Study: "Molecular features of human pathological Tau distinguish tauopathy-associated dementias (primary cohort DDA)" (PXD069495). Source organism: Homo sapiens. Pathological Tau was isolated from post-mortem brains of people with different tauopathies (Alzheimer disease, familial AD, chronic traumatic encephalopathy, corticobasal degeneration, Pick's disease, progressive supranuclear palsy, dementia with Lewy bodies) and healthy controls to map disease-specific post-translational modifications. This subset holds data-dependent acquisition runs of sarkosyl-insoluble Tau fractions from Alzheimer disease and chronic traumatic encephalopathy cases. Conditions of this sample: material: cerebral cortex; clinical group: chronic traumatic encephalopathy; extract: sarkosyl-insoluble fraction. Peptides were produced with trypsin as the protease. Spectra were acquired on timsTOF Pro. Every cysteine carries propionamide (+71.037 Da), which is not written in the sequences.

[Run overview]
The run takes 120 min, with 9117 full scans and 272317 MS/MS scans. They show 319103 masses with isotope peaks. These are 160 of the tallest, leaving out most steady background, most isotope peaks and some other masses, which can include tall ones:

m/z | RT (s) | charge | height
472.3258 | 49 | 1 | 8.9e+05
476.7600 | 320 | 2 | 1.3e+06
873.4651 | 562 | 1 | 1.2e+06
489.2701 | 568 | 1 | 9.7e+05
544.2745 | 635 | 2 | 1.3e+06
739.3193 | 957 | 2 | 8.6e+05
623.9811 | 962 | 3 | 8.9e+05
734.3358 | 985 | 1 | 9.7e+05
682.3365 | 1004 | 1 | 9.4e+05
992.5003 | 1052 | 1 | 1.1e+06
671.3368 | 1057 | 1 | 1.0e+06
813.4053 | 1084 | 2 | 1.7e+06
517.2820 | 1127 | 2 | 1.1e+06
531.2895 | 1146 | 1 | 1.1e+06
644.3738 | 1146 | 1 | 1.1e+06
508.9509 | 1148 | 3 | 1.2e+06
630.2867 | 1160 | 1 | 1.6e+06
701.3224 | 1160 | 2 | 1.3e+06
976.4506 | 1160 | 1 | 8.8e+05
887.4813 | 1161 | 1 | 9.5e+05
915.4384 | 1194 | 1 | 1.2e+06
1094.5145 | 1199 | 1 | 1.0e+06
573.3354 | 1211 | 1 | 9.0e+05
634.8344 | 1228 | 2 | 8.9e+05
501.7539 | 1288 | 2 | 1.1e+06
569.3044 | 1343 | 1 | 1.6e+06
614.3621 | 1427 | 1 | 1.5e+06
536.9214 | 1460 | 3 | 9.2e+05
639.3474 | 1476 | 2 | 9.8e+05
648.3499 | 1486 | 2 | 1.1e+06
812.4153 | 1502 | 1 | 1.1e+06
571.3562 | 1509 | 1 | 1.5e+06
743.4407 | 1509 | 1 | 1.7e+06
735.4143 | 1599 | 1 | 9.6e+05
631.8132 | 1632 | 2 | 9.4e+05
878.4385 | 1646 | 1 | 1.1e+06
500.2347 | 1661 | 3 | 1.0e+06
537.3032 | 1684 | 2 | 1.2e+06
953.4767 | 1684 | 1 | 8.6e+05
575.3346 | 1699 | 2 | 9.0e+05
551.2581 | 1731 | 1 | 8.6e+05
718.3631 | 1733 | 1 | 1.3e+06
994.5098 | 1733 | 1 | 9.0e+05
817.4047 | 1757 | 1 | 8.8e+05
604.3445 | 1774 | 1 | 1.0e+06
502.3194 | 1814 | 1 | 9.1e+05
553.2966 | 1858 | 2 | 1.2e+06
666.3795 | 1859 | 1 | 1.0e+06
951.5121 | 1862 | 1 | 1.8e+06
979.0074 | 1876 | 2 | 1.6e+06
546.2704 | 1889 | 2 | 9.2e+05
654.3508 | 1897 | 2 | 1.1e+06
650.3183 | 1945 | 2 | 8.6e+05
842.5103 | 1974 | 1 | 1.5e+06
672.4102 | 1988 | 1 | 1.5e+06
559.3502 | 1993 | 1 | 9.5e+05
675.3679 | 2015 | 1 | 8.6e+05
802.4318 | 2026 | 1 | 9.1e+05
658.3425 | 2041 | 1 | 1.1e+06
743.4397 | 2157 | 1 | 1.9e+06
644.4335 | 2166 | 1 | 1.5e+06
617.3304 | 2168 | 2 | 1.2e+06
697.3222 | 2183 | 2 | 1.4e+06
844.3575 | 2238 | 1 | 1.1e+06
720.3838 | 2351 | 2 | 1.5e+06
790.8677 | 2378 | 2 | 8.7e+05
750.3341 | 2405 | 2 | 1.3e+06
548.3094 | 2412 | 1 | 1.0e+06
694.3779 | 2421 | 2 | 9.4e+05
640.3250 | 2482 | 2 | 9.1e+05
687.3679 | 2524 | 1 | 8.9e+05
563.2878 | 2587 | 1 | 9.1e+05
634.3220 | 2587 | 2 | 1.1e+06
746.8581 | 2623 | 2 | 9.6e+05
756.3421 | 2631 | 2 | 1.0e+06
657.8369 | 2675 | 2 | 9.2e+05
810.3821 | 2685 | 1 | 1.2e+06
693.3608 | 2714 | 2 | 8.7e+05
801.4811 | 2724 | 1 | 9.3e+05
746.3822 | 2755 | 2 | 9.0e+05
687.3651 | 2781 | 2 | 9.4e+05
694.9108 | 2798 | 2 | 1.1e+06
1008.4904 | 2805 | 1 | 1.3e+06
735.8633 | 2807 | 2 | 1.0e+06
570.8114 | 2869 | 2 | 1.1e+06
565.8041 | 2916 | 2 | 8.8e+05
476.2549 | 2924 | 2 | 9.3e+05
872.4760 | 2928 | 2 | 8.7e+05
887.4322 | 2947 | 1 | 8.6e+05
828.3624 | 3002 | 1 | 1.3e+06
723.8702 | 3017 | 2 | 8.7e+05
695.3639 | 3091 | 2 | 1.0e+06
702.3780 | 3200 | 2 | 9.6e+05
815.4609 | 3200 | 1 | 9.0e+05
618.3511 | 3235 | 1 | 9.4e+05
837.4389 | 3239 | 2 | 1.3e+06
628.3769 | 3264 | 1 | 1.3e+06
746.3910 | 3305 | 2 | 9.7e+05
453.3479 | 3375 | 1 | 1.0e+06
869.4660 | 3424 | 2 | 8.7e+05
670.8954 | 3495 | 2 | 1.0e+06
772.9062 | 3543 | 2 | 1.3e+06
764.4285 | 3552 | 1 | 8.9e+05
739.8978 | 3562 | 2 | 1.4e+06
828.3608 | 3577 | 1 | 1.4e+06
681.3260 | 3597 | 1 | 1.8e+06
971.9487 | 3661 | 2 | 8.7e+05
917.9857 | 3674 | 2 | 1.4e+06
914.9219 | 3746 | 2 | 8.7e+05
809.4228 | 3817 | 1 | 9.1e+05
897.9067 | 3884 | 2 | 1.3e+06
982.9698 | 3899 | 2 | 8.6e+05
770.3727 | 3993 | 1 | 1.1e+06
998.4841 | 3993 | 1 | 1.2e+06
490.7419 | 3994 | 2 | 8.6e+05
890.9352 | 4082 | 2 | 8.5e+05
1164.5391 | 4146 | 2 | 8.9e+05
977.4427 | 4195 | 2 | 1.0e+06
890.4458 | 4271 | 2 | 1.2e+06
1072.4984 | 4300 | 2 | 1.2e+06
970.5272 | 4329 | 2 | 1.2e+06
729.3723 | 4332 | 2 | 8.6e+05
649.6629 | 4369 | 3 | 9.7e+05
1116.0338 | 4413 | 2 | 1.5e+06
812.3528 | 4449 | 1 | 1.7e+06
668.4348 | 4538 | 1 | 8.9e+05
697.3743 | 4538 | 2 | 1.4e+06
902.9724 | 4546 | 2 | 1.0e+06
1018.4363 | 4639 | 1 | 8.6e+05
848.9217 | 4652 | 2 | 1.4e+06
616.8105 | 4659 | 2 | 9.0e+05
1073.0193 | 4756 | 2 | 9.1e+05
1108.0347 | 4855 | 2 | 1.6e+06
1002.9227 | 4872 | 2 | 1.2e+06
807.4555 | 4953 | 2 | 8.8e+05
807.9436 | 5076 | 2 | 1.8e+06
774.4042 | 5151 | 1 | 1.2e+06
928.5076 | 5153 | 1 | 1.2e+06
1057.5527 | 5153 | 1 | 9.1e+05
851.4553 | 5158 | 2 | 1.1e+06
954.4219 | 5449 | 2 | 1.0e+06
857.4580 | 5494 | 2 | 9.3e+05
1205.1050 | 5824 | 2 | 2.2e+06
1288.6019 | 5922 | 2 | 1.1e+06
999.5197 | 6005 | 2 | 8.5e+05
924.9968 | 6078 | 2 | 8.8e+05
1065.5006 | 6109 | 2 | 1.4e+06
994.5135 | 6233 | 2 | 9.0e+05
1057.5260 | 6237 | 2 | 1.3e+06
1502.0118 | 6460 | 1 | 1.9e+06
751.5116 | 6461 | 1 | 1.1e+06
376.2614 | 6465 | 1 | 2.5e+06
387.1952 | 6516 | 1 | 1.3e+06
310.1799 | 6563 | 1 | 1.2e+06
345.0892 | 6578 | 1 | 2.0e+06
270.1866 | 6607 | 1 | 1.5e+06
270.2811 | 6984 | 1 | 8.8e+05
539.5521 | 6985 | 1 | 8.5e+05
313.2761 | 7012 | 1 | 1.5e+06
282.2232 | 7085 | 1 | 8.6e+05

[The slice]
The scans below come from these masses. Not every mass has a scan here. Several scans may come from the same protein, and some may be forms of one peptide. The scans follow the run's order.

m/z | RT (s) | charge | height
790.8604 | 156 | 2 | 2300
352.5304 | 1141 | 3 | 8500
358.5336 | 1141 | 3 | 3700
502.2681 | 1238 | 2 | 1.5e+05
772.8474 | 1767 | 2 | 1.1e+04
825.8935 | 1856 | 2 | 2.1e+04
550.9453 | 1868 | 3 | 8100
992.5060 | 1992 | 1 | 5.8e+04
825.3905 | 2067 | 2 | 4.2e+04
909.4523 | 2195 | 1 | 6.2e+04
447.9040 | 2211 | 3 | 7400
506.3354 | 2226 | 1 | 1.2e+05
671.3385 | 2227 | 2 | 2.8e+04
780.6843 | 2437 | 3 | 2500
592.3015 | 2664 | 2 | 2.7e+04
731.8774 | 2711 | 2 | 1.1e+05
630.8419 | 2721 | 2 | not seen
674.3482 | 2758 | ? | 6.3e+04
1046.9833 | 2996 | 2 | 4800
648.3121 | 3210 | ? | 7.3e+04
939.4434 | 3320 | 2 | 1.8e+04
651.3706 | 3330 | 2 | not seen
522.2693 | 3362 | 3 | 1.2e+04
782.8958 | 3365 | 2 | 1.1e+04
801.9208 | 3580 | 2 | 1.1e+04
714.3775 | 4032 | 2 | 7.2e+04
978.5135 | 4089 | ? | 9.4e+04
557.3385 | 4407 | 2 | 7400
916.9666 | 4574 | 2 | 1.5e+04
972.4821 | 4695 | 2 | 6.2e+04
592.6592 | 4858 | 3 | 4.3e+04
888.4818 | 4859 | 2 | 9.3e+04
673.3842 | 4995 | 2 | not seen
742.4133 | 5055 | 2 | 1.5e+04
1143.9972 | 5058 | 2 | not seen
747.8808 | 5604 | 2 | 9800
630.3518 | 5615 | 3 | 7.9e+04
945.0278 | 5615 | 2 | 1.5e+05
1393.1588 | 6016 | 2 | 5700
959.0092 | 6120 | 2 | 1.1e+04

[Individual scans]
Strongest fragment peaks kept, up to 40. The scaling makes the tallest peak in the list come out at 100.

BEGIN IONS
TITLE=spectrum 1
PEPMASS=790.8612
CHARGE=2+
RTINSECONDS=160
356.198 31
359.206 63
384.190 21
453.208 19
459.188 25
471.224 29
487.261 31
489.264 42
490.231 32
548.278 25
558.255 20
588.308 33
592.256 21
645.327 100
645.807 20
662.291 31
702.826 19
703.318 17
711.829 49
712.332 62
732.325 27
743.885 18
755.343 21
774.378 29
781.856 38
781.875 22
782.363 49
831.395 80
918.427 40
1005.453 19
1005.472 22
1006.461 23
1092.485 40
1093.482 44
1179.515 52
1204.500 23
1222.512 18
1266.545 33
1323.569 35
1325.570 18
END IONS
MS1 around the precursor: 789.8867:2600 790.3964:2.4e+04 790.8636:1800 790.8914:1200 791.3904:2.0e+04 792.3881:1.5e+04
Identified fragments:
359.206  y3
384.190  b5-H2O
471.224  b6-H2O
487.261  y4
558.255  b7-H2O
588.308  y5
645.327  y6
662.291  y14^2+
702.826  y15-H2O^2+
703.318  y15-NH3^2+
711.829  y15^2+
712.332  y15^2+ iso1
732.325  b9-H2O
755.343  y16^2+
774.378  y7
781.856  prec-H2O^2+
782.363  prec-H2O^2+ iso1
831.395  y8
918.427  y9
1005.453  y10
1006.461  y10 iso1
1092.485  y11
1093.482  y11 iso1
1179.515  y12
1204.500  b14-H2O
1222.512  b14
1266.545  y13
1323.569  y14
Peptide: ASVGSSSSSGEGTQPSR [0.99]

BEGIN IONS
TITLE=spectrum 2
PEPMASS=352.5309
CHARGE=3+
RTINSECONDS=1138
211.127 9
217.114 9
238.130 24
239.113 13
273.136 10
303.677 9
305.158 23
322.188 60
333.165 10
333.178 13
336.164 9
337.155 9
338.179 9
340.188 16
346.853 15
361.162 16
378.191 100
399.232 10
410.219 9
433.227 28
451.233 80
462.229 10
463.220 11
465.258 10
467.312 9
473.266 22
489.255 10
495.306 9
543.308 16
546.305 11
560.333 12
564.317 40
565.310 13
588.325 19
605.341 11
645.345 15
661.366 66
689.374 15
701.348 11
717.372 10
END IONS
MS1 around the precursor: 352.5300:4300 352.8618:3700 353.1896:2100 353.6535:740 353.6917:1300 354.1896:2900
Identified fragments: -
Peptide: no confident match

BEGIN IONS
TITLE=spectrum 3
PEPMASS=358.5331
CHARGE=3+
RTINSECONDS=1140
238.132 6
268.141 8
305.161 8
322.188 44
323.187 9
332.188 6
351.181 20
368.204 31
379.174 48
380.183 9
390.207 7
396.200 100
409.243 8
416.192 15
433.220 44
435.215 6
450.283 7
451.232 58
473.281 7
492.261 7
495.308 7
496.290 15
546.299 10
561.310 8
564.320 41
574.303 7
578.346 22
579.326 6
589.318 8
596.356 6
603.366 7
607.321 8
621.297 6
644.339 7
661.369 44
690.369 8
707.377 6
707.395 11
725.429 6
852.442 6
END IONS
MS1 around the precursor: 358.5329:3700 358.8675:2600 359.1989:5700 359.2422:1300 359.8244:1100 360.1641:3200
Identified fragments:
305.161  y2-NH3
322.188  y2
390.207  int. LEF
396.200  b3-NH3
409.243  y6^2+
433.220  y3-H2O
451.232  y3
492.261  b4-H2O
495.308  int. QRPL
496.290  int. RPLE
546.299  y4-H2O
564.320  y4
644.339  y5-NH3
661.369  y5
Peptide: QQRPLEFR [0.99]

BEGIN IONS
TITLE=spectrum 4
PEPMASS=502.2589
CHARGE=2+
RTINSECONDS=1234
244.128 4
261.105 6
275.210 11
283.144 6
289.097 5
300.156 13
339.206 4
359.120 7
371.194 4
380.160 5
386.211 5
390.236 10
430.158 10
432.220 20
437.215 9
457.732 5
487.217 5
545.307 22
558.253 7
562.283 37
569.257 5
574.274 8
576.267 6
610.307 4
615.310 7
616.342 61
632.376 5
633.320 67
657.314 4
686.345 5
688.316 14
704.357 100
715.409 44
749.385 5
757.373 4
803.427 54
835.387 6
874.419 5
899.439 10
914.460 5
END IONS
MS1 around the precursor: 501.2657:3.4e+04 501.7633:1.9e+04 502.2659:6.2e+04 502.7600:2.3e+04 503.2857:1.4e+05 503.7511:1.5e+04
Identified fragments:
261.105  a2
289.097  b2
371.194  int. IAAD
432.220  y4
545.307  y5
616.342  y6
715.409  y7
Peptide: NCVAIAADR [0.99]

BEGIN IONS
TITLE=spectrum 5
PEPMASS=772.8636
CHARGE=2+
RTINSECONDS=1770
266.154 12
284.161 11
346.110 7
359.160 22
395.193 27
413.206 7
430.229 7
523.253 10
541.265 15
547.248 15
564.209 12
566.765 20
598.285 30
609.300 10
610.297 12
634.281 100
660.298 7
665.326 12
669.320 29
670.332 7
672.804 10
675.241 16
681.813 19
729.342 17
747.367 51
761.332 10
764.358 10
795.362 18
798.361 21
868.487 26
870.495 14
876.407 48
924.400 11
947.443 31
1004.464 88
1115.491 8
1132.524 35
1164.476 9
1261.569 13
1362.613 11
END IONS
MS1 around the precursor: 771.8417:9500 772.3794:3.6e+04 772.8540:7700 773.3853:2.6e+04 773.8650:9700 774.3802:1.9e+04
Identified fragments:
359.160  int. EAAS
395.193  b4-H2O
413.206  b4
523.253  b6-H2O
541.265  b6
566.765  y12^2+
598.285  b7
729.342  y7-H2O
747.367  y7
764.358  prec-NH3^2+
798.361  b9
947.443  y9
1004.464  y10
1115.491  y12-NH3
1132.524  y12
Peptide: DPSLGAGEAASKESEP [0.75]

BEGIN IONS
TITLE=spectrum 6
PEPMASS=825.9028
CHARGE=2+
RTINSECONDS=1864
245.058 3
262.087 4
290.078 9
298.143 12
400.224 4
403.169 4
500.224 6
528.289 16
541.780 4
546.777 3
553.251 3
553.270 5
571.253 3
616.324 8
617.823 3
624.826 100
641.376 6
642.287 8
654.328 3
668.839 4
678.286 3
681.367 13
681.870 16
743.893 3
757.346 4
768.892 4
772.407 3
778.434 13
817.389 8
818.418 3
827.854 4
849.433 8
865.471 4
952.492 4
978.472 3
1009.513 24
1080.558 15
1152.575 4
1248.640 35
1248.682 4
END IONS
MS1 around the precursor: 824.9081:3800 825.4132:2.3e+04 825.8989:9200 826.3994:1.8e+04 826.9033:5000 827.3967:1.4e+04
Identified fragments:
262.087  a2
290.078  b2
400.224  y3
403.169  b3
500.224  b4
528.289  y4
553.251  b5-H2O
571.253  b5
616.324  y12-NH3^2+
624.826  y12^2+
641.376  y5
642.287  b6
681.367  y13^2+
681.870  y13^2+ iso1
778.434  y6
817.389  prec-NH3^2+
865.471  y7
952.492  y8
1009.513  y9
1080.558  y10
1248.640  y12
Peptide: DCLPAAGSSHLQQPR [0.99]

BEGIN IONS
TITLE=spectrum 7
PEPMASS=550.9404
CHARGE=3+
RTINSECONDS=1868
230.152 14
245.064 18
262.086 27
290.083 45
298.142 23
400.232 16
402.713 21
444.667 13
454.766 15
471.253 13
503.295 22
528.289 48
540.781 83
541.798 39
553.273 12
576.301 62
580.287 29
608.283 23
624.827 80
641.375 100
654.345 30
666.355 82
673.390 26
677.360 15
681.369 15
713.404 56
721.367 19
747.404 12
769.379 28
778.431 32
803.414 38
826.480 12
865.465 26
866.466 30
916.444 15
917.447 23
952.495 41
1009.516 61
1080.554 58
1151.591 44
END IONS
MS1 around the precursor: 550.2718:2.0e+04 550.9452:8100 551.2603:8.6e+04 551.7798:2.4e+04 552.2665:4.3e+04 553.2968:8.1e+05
The same neutral mass as scan 6, at another charge and at about the same time. Shared peaks include that scan's y5, y6, y7, y8, y9, y10, y12^2+ and y13^2+.
Identified fragments:
262.086  a2
290.083  b2
400.232  y3
528.289  y4
540.781  y10^2+
576.301  y11^2+
624.827  y12^2+
641.375  y5
681.369  y13^2+
778.431  y6
865.465  y7
952.495  y8
1009.516  y9
1080.554  y10
1151.591  y11
Peptide: DCLPAAGSSHLQQPR [0.99]

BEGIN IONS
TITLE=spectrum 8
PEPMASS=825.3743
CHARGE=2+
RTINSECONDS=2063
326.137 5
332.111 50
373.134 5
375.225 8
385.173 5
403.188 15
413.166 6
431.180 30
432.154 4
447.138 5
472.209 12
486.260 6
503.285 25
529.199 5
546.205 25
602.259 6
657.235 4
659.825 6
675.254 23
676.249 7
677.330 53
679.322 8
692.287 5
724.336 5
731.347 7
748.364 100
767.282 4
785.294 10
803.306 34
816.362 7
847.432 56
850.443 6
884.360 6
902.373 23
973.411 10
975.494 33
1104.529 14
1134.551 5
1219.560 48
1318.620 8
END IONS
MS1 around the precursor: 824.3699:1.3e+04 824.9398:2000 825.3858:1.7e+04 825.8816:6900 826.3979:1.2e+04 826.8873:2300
Identified fragments:
332.111  b3
373.134  int. DEQ
375.225  y3
413.166  b4-H2O
431.180  b4
432.154  int. CQE
486.260  y4-NH3
503.285  y4
546.205  b5
657.235  b6-H2O
659.825  y11^2+
675.254  b6
677.330  y5
724.336  y12^2+
731.347  y6-NH3
748.364  y6
785.294  b7-H2O
803.306  b7
816.362  prec-H2O^2+
847.432  y7
884.360  b8-H2O
902.373  b8
973.411  b9
975.494  y8
1104.529  y9
1219.560  y10
1318.620  y11
Peptide: SDEVDEQVACQEVK [0.99]

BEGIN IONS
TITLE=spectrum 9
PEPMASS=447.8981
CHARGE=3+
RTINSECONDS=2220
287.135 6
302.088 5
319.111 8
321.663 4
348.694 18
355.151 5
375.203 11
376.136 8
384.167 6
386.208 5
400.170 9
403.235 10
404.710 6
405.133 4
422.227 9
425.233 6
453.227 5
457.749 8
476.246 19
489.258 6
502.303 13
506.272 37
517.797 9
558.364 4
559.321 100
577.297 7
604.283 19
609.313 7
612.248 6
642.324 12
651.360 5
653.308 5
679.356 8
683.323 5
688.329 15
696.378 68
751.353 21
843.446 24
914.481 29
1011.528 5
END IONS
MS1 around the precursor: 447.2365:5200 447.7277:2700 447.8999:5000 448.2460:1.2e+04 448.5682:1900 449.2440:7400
Identified fragments:
287.135  y2-NH3
348.694  y6^2+
386.208  y3-NH3
403.235  y3
422.227  y7^2+
453.227  int. PAFH
457.749  y8^2+
502.303  y4
506.272  y9^2+
559.321  y5
609.313  int. PAFHGV
679.356  y6-NH3
696.378  y6
843.446  y7
914.481  y8
1011.528  y9
Peptide: GCVPAFHGVVER [0.99]

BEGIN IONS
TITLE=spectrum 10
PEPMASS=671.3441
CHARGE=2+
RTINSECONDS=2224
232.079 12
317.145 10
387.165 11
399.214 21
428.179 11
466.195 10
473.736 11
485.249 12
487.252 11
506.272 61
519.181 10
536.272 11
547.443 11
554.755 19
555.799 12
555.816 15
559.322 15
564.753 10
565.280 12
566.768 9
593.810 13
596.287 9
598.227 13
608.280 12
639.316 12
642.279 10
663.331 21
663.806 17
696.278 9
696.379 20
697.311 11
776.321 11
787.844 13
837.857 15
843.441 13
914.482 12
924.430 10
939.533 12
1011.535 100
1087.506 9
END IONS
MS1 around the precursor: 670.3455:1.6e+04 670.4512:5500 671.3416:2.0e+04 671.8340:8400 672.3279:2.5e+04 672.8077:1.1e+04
The same neutral mass as scan 9, in a different charge state and at about the same time. Shared peaks include scan 9's y5, y6, y7, y8, y9 and y9^2+.
Identified fragments:
232.079  b2
506.272  y9^2+
555.799  y10^2+
559.322  y5
696.379  y6
843.441  y7
914.482  y8
1011.535  y9
Peptide: GCVPAFHGVVER [0.99]

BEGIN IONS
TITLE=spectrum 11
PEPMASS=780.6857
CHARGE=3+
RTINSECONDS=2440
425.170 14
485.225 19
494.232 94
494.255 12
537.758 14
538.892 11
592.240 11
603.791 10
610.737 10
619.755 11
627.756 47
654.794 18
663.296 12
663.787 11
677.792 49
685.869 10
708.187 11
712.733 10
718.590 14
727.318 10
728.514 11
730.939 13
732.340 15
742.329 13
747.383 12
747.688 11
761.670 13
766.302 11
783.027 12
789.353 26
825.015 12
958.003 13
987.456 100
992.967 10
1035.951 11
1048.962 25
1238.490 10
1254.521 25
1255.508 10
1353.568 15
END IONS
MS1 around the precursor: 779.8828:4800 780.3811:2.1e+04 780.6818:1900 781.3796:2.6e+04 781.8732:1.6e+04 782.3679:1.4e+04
Identified fragments:
485.225  y9-H2O^2+
494.232  y9^2+
592.240  b11^2+
627.756  b12^2+
732.340  y6
789.353  y7
987.456  y9
1048.962  y20^2+
1254.521  b12
1353.568  b13
Peptide: NEDFAAHPGEDAVPTGPDCQAK [0.90]

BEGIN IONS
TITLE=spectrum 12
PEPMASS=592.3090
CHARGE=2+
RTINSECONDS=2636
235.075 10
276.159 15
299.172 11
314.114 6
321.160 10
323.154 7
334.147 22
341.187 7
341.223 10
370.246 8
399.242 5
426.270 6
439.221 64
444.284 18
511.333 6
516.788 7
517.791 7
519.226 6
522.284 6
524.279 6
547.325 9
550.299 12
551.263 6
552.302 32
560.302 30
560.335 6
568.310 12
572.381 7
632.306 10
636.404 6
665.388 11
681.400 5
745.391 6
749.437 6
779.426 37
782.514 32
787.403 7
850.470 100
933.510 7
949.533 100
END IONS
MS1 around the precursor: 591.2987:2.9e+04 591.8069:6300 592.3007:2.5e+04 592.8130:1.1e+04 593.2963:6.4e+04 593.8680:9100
Identified fragments:
235.075  b2
276.159  y2
299.172  int. ANL
334.147  b3
439.221  y3
519.226  b5
552.302  y4
560.302  prec-CH4SO^2+
568.310  b6-CH4SO
632.306  b6
665.388  y5
745.391  b7
779.426  y6
850.470  y7
949.533  y8
Peptide: SM[Oxidation]VANLLYEK [0.99]

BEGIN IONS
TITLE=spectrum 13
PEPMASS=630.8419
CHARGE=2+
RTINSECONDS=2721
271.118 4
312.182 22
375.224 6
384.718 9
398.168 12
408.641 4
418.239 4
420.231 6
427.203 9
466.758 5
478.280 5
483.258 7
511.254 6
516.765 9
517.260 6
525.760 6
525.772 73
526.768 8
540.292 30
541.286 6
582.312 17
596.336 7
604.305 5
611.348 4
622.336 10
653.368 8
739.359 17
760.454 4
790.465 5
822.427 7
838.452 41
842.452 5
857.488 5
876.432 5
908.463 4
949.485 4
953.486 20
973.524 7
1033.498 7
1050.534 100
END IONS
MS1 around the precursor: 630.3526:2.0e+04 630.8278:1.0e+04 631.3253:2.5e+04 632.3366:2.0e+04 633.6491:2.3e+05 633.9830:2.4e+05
Identified fragments:
312.182  y2
398.168  int. PDGQ
427.203  y3
511.254  int. PDGQI
516.765  y9-H2O^2+
517.260  y9-NH3^2+
525.772  y9^2+
540.292  y4
582.312  y10^2+
622.336  prec-NH3^2+
653.368  y5
838.452  y7
949.485  b9
953.486  y8
1033.498  y9-NH3
1050.534  y9
Peptide: PLPDGQILDHR [0.99]

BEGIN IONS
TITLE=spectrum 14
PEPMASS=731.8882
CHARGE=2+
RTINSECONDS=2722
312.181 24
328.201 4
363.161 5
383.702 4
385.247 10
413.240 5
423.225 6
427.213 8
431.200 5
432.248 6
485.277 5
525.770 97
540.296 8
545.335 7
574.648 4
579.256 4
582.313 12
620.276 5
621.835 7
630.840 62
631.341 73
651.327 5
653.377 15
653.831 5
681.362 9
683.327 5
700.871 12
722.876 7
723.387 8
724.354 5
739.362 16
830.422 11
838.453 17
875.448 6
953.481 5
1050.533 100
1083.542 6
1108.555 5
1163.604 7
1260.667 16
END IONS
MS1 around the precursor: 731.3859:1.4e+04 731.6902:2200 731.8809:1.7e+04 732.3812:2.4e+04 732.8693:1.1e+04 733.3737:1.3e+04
Against scan 13, the neutral mass is about 202.09 Da heavier. Recurring here: that scan's y2, y4, y5, y7, y8, y9, y9^2+ and y10^2+.
Identified fragments:
312.181  y2
385.247  a4
413.240  b4
423.225  int. PLPD
525.770  y9^2+
540.296  y4
582.313  y10^2+
621.835  y11-H2O^2+
630.840  y11^2+
631.341  y11^2+ iso1
653.377  y5
681.362  y12^2+
722.876  prec-H2O^2+
838.453  y7
953.481  y8
1050.533  y9
1163.604  y10
1260.667  y11
Peptide: TTPLPDGQILDHR [0.99]

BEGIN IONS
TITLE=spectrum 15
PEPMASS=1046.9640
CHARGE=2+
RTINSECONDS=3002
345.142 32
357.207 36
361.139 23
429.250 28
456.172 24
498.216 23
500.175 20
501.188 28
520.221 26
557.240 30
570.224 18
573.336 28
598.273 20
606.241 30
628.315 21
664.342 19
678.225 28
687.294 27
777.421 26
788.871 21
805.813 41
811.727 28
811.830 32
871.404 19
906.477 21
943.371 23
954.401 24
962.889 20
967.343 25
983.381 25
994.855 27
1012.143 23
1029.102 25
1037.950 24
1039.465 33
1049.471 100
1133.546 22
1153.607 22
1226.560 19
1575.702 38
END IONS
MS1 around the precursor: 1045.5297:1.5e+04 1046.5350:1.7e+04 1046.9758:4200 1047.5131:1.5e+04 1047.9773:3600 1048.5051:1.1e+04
Identified fragments:
361.139  b4
606.241  b7
664.342  y5
777.421  y6
906.477  y7
943.371  b10-H2O
Peptide: GESSASSPEEPEEITCLEK [0.90]

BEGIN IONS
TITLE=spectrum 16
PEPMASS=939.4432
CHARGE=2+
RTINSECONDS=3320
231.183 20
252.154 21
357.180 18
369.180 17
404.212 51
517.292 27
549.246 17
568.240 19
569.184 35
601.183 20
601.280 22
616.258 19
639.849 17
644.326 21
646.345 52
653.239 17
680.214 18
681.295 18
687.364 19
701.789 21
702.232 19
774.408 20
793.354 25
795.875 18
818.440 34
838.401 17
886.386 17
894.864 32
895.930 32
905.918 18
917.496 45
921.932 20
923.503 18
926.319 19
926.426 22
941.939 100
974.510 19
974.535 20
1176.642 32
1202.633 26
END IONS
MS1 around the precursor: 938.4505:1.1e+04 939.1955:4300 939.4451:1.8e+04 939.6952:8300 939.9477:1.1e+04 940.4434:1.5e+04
Identified fragments:
404.212  y3
517.292  y4
601.280  b6
646.345  y5
774.408  y6
838.401  y14-H2O^2+
895.930  y15^2+
974.510  y8
Peptide: SPISTDECSIQELEQK [0.90]

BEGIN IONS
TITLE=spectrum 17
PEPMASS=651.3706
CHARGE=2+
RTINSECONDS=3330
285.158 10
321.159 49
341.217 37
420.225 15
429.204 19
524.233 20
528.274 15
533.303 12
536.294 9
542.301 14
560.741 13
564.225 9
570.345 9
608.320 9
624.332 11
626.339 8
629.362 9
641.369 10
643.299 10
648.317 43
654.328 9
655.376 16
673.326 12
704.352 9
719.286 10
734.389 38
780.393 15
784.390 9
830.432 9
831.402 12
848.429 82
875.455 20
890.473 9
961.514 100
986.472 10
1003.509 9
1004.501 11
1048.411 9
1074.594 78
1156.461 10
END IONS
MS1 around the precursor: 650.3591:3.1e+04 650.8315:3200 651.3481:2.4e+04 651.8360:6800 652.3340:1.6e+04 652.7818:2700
Identified fragments:
321.159  y2
341.217  b3
420.225  y3
533.303  y4
655.376  b6
734.389  y6
831.402  y7-NH3
848.429  y7
961.514  y8
1074.594  y9
Peptide: NILINSNLVCK [0.99]

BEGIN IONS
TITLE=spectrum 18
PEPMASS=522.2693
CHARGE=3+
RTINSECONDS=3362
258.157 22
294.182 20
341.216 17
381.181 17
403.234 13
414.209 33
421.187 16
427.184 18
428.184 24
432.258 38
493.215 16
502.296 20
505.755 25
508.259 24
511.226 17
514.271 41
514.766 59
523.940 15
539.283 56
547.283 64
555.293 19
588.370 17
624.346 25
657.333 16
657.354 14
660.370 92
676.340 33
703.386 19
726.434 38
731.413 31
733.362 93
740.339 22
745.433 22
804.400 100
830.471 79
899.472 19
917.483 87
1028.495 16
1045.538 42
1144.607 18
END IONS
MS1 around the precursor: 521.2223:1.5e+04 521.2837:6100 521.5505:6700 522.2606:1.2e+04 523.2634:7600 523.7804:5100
Identified fragments:
294.182  y2
341.216  int. VQL
421.187  b3
514.271  y10-H2O^2+
514.766  y10-NH3^2+
539.283  y5
657.333  y12-NH3^2+
676.340  y6
733.362  y7
804.400  y8
899.472  y9-H2O
917.483  y9
1045.538  y10
1144.607  y11
Peptide: YAWVQLAGHTGSFK [0.99]

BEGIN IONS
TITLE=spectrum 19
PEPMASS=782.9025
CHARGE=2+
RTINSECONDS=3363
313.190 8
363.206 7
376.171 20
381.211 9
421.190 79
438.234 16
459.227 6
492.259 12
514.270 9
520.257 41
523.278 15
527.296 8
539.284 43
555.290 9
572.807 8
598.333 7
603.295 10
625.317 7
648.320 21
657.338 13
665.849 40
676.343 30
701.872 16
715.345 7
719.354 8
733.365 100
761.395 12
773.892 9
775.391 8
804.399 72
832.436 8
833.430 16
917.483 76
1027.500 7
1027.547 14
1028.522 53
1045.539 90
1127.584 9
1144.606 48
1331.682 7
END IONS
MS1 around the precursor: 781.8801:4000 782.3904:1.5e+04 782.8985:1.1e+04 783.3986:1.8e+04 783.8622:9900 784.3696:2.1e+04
The same neutral mass as scan 18, at another charge and at about the same time. Recurring here: scan 18's b3, y5, y6, y7, y8, y9, y10 and y11.
Identified fragments:
313.190  int. QLA
363.206  y3-H2O
381.211  y3
421.190  b3
438.234  y4
492.259  a4
514.270  y10-H2O^2+
520.257  b4
523.278  y10^2+
527.296  int. WVQL
539.284  y5
555.290  b10-H2O^2+
572.807  y11^2+
648.320  b5
657.338  y12-NH3^2+
665.849  y12^2+
676.343  y6
715.345  y7-H2O
733.365  y7
761.395  b6
773.892  prec-H2O^2+
804.399  y8
832.436  b7
917.483  y9
1027.547  y10-H2O
1028.522  y10-NH3
1045.539  y10
1127.584  b10
1144.606  y11
Peptide: YAWVQLAGHTGSFK [0.99]

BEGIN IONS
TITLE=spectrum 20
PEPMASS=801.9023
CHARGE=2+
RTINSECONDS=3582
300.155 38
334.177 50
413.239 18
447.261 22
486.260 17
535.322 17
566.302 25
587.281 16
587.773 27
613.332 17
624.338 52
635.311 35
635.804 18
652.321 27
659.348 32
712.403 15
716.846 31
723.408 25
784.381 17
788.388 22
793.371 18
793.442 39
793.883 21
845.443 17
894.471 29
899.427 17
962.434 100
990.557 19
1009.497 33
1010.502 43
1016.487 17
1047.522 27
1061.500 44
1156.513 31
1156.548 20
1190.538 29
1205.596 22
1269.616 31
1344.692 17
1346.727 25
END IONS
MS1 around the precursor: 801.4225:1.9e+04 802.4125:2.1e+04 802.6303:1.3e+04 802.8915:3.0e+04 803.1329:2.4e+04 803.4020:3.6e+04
Identified fragments:
300.155  b3
413.239  b4
652.321  y10^2+
659.348  y5
716.846  y11^2+
788.388  y6
793.371  prec-NH3^2+
962.434  y7
1061.500  y8
1190.538  y9
Peptide: GLELEVCENELQR [0.99]
Probably mixed in: KQQEVVQIDQFLK (2+, m/z 801.95): y4 535.322, b5 613.332, b6 712.403, y8 990.557, y11 1346.727

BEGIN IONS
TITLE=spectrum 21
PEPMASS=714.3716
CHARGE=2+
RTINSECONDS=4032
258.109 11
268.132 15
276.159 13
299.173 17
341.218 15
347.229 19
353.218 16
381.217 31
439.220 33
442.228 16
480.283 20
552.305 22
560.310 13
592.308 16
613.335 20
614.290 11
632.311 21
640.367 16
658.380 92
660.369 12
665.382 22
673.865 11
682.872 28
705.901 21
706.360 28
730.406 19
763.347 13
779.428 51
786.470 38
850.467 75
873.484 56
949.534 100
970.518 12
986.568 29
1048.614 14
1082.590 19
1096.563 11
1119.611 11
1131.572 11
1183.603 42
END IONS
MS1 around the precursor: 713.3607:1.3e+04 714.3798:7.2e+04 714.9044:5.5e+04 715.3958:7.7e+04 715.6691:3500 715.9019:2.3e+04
Against scan 12, this peptide measures about 244.13 Da heavier. The peaks in common include that scan's y2, y3, y4, y5, y6, y7 and y8. Shifted by that mass: scan 12's b5 to 763.347 (b7 here).
Identified fragments:
276.159  y2
299.173  int. ANL
341.218  int. NLL
381.217  y6-H2O^2+
439.220  y3
552.305  y4
560.310  y10-CH4SO^2+
592.308  y10^2+
665.382  y5
763.347  b7
779.428  y6
850.467  y7
949.534  y8
1096.563  y9
1119.611  y10-CH4SO
1183.603  y10
Peptide: LMSM[Oxidation]VANLLYEK [0.99]

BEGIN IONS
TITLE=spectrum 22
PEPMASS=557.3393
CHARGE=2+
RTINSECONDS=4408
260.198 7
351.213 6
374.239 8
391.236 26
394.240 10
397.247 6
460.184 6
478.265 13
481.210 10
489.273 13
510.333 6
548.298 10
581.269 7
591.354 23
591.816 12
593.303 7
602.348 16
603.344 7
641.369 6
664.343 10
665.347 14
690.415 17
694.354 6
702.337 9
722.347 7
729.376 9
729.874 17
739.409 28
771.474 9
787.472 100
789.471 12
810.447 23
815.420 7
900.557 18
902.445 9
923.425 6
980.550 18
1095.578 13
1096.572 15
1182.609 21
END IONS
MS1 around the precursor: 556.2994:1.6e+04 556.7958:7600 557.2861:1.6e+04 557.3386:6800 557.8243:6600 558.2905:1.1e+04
Identified fragments:
391.236  y3
394.240  y7^2+
397.247  int. PVIS
478.265  y4
591.354  y5
641.369  int. PVISPF
690.415  y6
787.472  y7
900.557  y8
Peptide: VNLPVISPFK [0.99]

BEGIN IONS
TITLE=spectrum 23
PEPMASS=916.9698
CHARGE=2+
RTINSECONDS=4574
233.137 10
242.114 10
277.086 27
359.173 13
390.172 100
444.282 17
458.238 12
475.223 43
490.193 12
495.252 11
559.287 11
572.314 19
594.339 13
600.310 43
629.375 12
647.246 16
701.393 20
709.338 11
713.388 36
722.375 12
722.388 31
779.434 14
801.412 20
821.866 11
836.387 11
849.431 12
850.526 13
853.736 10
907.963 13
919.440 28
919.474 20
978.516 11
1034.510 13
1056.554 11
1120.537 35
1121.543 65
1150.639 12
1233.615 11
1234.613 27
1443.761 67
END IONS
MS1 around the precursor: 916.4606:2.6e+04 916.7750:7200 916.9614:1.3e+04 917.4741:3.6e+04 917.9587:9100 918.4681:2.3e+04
Identified fragments:
277.086  b2
390.172  b3
475.223  y4
572.314  a5
600.310  b5
701.393  y6
713.388  b6
722.388  y13^2+
907.963  prec-H2O^2+
919.474  y8
1120.537  y10
1233.615  y11
1443.761  y13
Peptide: M[Oxidation]ELPIISNAM[Oxidation]LIGDQR [0.90]

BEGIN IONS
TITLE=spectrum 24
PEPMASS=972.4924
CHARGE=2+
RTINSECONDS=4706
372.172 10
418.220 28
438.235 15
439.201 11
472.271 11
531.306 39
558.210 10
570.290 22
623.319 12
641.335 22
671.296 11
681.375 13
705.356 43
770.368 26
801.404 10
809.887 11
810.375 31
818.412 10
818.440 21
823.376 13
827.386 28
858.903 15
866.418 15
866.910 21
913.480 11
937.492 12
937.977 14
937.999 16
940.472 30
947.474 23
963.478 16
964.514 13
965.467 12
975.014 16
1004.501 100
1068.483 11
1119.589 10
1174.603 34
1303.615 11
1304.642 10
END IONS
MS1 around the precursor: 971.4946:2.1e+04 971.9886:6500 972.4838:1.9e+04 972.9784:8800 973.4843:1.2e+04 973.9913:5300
Identified fragments:
418.220  y3
438.235  b4-NH3
531.306  y4
570.290  b5
623.319  b6-H2O
641.335  b6
705.356  y5
770.368  b7
801.404  y6-NH3
810.375  b8-NH3
818.440  y6
827.386  b8
866.418  y15^2+
940.472  b9
947.474  y7
963.478  prec-H2O^2+
1004.501  y8
1174.603  y10
Peptide: LVNQDAEGIGEICLWGR [0.99]

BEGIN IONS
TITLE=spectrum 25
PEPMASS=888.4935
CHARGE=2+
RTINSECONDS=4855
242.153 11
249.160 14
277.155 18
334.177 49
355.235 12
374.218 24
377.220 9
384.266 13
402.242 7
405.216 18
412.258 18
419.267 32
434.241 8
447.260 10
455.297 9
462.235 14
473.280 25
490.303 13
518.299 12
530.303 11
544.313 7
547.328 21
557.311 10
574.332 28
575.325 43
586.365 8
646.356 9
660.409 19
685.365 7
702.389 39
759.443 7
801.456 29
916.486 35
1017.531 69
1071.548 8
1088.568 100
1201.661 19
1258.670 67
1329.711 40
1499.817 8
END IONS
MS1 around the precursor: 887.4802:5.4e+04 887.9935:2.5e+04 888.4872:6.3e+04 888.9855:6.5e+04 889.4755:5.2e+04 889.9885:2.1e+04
Identified fragments:
249.160  a2
277.155  b2
334.177  b3
355.235  int. IGLA
374.218  y3
419.267  a4
447.260  b4
473.280  y4
490.303  a5
518.299  b5
547.328  a6
557.311  b6-H2O
574.332  y5
575.325  b6
685.365  y6-NH3
702.389  y6
759.443  b8
801.456  y7
916.486  y8
1017.531  y9
1071.548  y10-NH3
1088.568  y10
1201.661  y11
1258.670  y12
1329.711  y13
1499.817  y15
Peptide: YIGLAGLATDVQTVAQR [0.99]

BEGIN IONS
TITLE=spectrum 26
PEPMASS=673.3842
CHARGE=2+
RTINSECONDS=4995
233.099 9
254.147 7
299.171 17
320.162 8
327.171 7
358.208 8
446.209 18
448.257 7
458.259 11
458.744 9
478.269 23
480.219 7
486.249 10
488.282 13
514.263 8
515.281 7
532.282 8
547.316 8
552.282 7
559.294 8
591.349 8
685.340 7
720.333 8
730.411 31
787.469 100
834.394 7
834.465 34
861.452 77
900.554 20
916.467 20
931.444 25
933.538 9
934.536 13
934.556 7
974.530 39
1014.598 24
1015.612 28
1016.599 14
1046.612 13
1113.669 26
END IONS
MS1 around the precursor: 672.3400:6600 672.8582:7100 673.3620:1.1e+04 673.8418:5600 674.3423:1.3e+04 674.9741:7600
Compared with scan 22, the neutral mass is about 232.09 Da heavier. Shared peaks include that scan's y4, y5, y7 and y8.
Identified fragments:
233.099  b2
446.209  b4
478.269  y4
559.294  b5
591.349  y5
787.469  y7
900.554  y8
1014.598  y9
1113.669  y10
Peptide: TMVNLPVISPFK [0.99]

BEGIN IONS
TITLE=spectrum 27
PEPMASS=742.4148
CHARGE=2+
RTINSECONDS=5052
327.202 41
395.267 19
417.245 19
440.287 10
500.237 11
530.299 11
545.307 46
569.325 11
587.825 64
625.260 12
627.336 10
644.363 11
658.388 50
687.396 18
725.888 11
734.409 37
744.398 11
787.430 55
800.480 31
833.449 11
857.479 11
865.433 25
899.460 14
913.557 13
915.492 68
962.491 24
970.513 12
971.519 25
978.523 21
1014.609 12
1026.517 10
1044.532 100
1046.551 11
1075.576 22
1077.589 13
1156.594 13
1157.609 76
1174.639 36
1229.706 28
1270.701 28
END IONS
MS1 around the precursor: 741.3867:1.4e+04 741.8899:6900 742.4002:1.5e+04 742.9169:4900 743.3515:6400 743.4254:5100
Identified fragments:
327.202  b3
417.245  y3
440.287  b4
500.237  int. LEQE
545.307  y4
569.325  b5
627.336  y10-NH3^2+
658.388  y5
787.430  y6
915.492  y7
1026.517  y8-H2O
1044.532  y8
1157.609  y9
1270.701  y10
Peptide: VNLLEQELQELR [0.99]

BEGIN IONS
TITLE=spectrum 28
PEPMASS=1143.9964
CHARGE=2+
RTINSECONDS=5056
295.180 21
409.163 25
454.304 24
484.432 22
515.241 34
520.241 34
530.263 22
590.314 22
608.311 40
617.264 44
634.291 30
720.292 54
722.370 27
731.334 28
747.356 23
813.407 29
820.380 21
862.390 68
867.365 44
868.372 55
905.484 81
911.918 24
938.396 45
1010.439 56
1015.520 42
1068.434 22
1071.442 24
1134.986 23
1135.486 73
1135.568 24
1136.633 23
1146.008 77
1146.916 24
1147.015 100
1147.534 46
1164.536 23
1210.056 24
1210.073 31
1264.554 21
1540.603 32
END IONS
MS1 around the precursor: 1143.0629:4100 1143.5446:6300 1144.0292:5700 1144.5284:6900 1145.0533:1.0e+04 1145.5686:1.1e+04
Identified fragments:
520.241  b4
617.264  b5-NH3
634.291  b5
720.292  y5
747.356  b6
862.390  b7
867.365  y6
938.396  y7
1071.442  y18-NH3^2+
1134.986  prec-H2O^2+
1135.486  prec-NH3^2+
1540.603  y13
Peptide: QDYINLDESEAAAFDDEWR [0.90]

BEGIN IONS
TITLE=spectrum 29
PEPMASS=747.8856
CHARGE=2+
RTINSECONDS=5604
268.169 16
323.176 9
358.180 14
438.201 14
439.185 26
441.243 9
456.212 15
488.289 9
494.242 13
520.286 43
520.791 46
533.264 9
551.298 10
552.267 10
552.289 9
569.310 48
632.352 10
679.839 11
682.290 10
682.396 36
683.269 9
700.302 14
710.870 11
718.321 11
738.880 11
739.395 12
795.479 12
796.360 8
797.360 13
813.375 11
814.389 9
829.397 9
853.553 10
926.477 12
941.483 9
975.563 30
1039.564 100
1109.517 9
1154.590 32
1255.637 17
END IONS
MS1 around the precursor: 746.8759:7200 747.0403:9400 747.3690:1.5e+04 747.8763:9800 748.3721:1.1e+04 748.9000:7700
Identified fragments:
441.243  y3
551.298  y4-H2O
552.289  y4-NH3
569.310  y4
682.290  b6-H2O
682.396  y5
683.269  b6-NH3
700.302  b6
738.880  prec-H2O^2+
795.479  y6
796.360  b7-NH3
813.375  b7
926.477  b8
Peptide: [Formyl]-LNTDPMLLQFFK [0.35]

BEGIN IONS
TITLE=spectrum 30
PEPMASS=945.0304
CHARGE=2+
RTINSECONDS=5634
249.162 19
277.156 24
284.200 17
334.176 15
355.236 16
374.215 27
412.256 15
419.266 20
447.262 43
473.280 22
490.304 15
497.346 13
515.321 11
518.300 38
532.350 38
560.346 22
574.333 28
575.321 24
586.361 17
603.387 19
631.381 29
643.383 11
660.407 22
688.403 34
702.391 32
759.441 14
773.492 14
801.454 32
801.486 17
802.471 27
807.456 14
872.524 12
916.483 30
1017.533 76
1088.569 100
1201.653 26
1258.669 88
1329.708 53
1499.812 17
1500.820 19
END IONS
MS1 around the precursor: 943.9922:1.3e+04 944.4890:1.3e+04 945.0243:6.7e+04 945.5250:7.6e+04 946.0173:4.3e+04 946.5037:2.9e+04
Against scan 25, this peptide measures about 113.07 Da heavier. Shared peaks include that scan's y7, y8, y9, y10, y11, y12, y13 and y15. Moved by the same mass: scan 25's b3 to 447.262 (b4 here), b4 to 560.346 (b5 here), b5 to 631.381 (b6 here), b6 to 688.403 (b7 here), b8 to 872.524 (b9 here).
Identified fragments:
249.162  a2
277.156  b2
334.176  int. YIG
355.236  int. IGLA
374.215  y3
419.266  a4
447.262  b4
473.280  y4
532.350  a5
560.346  b5
574.333  y5
603.387  a6
631.381  b6
660.407  a7
688.403  b7
702.391  y6
773.492  a8
801.454  y7
801.486  b8
872.524  b9
916.483  y8
1017.533  y9
1088.569  y10
1201.653  y11
1258.669  y12
1329.708  y13
1499.812  y15
1500.820  y15 iso1
Peptide: LYIGLAGLATDVQTVAQR [0.99]

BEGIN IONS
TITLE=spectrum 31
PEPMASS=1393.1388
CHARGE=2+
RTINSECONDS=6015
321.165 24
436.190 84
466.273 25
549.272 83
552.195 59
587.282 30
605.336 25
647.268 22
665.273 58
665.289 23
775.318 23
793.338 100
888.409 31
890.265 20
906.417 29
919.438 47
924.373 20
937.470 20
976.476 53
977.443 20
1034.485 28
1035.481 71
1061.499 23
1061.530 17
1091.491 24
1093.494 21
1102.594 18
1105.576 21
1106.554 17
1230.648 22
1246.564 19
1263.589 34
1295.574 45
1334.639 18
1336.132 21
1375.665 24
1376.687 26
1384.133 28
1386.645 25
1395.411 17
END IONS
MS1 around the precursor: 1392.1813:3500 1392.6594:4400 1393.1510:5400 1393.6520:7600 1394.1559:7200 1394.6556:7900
Identified fragments:
321.165  y2
436.190  y3
549.272  y4
552.195  b5
647.268  b6-H2O
665.273  b6
775.318  b7-H2O
793.338  b7
888.409  b8-H2O
906.417  b8
919.438  y7
976.476  y8
1034.485  b9
1091.491  y9
1295.574  y11
1375.665  b12
1384.133  prec-H2O^2+
Peptide: DGESYLQLQDLLDGFDGPCVLDCK [0.99]

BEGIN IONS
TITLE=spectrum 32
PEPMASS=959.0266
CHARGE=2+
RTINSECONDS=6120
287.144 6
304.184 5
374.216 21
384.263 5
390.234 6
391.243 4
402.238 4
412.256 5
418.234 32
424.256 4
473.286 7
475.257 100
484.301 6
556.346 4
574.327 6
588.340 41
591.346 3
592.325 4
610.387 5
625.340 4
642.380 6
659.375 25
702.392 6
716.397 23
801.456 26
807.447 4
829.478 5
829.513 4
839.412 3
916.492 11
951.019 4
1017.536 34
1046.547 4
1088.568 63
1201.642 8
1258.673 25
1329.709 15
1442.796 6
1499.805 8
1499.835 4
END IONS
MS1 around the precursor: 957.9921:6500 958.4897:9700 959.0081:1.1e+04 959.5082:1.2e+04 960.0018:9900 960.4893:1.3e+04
Against scan 30, the neutral mass is about 27.99 Da heavier. The peaks in common include that scan's y7, y8, y9, y10, y11, y12, y13 and y15. Shifted by that mass: scan 30's b4 to 475.257, b5 to 588.340, b6 to 659.375, b7 to 716.397, b8 to 829.478.
Identified fragments:
287.144  b2-H2O
374.216  y3
390.234  a3
418.234  b3
473.286  y4
475.257  b4
574.327  y5
588.340  b5
592.325  y11-H2O^2+
659.375  b6
702.392  y6
716.397  b7
801.456  y7
829.478  b8
916.492  y8
1017.536  y9
1088.568  y10
1201.642  y11
1258.673  y12
1329.709  y13
1442.796  y14
1499.805  y15
Peptide: [Formyl]-LYIGLAGLATDVQTVAQR [0.90]

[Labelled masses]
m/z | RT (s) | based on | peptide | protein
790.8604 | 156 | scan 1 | ASVGSSSSSGEGTQPSR | UBQLN2
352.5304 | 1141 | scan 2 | no label | -
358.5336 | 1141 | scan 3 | QQRPLEFR | MLF2
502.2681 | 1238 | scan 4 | NCVAIAADR | PSMB3
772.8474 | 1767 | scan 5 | DPSLGAGEAASKESEP (uncertain) | AKAP12, if the peptide is right
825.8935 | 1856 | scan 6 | DCLPAAGSSHLQQPR | ITPKA
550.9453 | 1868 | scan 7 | DCLPAAGSSHLQQPR | ITPKA
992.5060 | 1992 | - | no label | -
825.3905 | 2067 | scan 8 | SDEVDEQVACQEVK | AKAP12
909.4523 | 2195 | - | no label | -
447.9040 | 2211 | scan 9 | GCVPAFHGVVER | ITPKA
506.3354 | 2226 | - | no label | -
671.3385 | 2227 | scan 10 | GCVPAFHGVVER | ITPKA
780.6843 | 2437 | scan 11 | NEDFAAHPGEDAVPTGPDCQAK | AKAP12
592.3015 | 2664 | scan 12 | SM[Oxidation]VANLLYEK | PSMB3
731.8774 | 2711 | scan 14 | TTPLPDGQILDHR | ITPKA
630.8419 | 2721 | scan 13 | PLPDGQILDHR | ITPKA
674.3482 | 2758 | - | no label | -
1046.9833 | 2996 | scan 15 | GESSASSPEEPEEITCLEK | AKAP12
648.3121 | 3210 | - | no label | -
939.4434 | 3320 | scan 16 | SPISTDECSIQELEQK | LZTS1
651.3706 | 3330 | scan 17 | NILINSNLVCK | EPHA5 (or a close relative)
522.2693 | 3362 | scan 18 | YAWVQLAGHTGSFK | ITPKA
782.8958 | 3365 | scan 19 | YAWVQLAGHTGSFK | ITPKA
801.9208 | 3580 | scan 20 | GLELEVCENELQR | LZTS1
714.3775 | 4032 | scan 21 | LMSM[Oxidation]VANLLYEK | PSMB3
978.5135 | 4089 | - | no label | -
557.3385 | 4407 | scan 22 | VNLPVISPFK | ITPKA
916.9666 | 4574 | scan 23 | M[Oxidation]ELPIISNAM[Oxidation]LIGDQR | ACSBG1
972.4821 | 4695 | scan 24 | LVNQDAEGIGEICLWGR | ACSBG1
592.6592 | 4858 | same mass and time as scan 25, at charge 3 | YIGLAGLATDVQTVAQR | PSMB3
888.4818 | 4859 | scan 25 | YIGLAGLATDVQTVAQR | PSMB3
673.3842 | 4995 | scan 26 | TMVNLPVISPFK | ITPKA
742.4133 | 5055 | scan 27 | VNLLEQELQELR | LZTS1
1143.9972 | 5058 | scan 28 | QDYINLDESEAAAFDDEWR | MLF2
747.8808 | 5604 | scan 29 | [Formyl]-LNTDPMLLQFFK (only a guess) | USP7, if the peptide is right
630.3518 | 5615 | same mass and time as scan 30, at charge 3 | LYIGLAGLATDVQTVAQR | PSMB3
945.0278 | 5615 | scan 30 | LYIGLAGLATDVQTVAQR | PSMB3
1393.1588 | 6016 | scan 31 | DGESYLQLQDLLDGFDGPCVLDCK | ITPKA
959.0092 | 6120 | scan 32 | [Formyl]-LYIGLAGLATDVQTVAQR | PSMB3

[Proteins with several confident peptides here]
- Scans 3 and 28: 2 peptides of Myeloid leukemia factor 2 (MLF2, Q15773). These scans cover residues 179-197 and 205-212 of its 248 residues.
- Scans 4, 12, 21, 25, 30 and 32: 5 peptides of Proteasome subunit beta type-3 (PSMB3, P49720). These scans cover residues 18-26, 49-66 and 87-98 of its 205 residues.
- Scans 6, 7, 9, 10, 13, 14, 18, 19, 22, 26 and 31: 8 peptides of Inositol-trisphosphate 3-kinase A (ITPKA, P23677). These scans cover residues 104-118, 172-183, 186-199, 229-264 and 420-432 of its 461 residues.
- Scans 8, 11 and 15: 3 peptides of A-kinase anchor protein 12 (AKAP12, Q02952). These scans cover residues 563-581, 1461-1482 and 1512-1525 of its 1782 residues. Scan 5 may belong here too.
- Scans 16, 20 and 27: 3 peptides of Leucine zipper putative tumor suppressor 1 (LZTS1, Q9Y250). These scans cover residues 254-269, 444-456 and 468-479 of its 596 residues.
- Scans 23 and 24: 2 peptides of Long-chain-fatty-acid--CoA ligase ACSBG1 (ACSBG1, Q96GR2). These scans cover residues 507-523 and 589-604 of its 724 residues.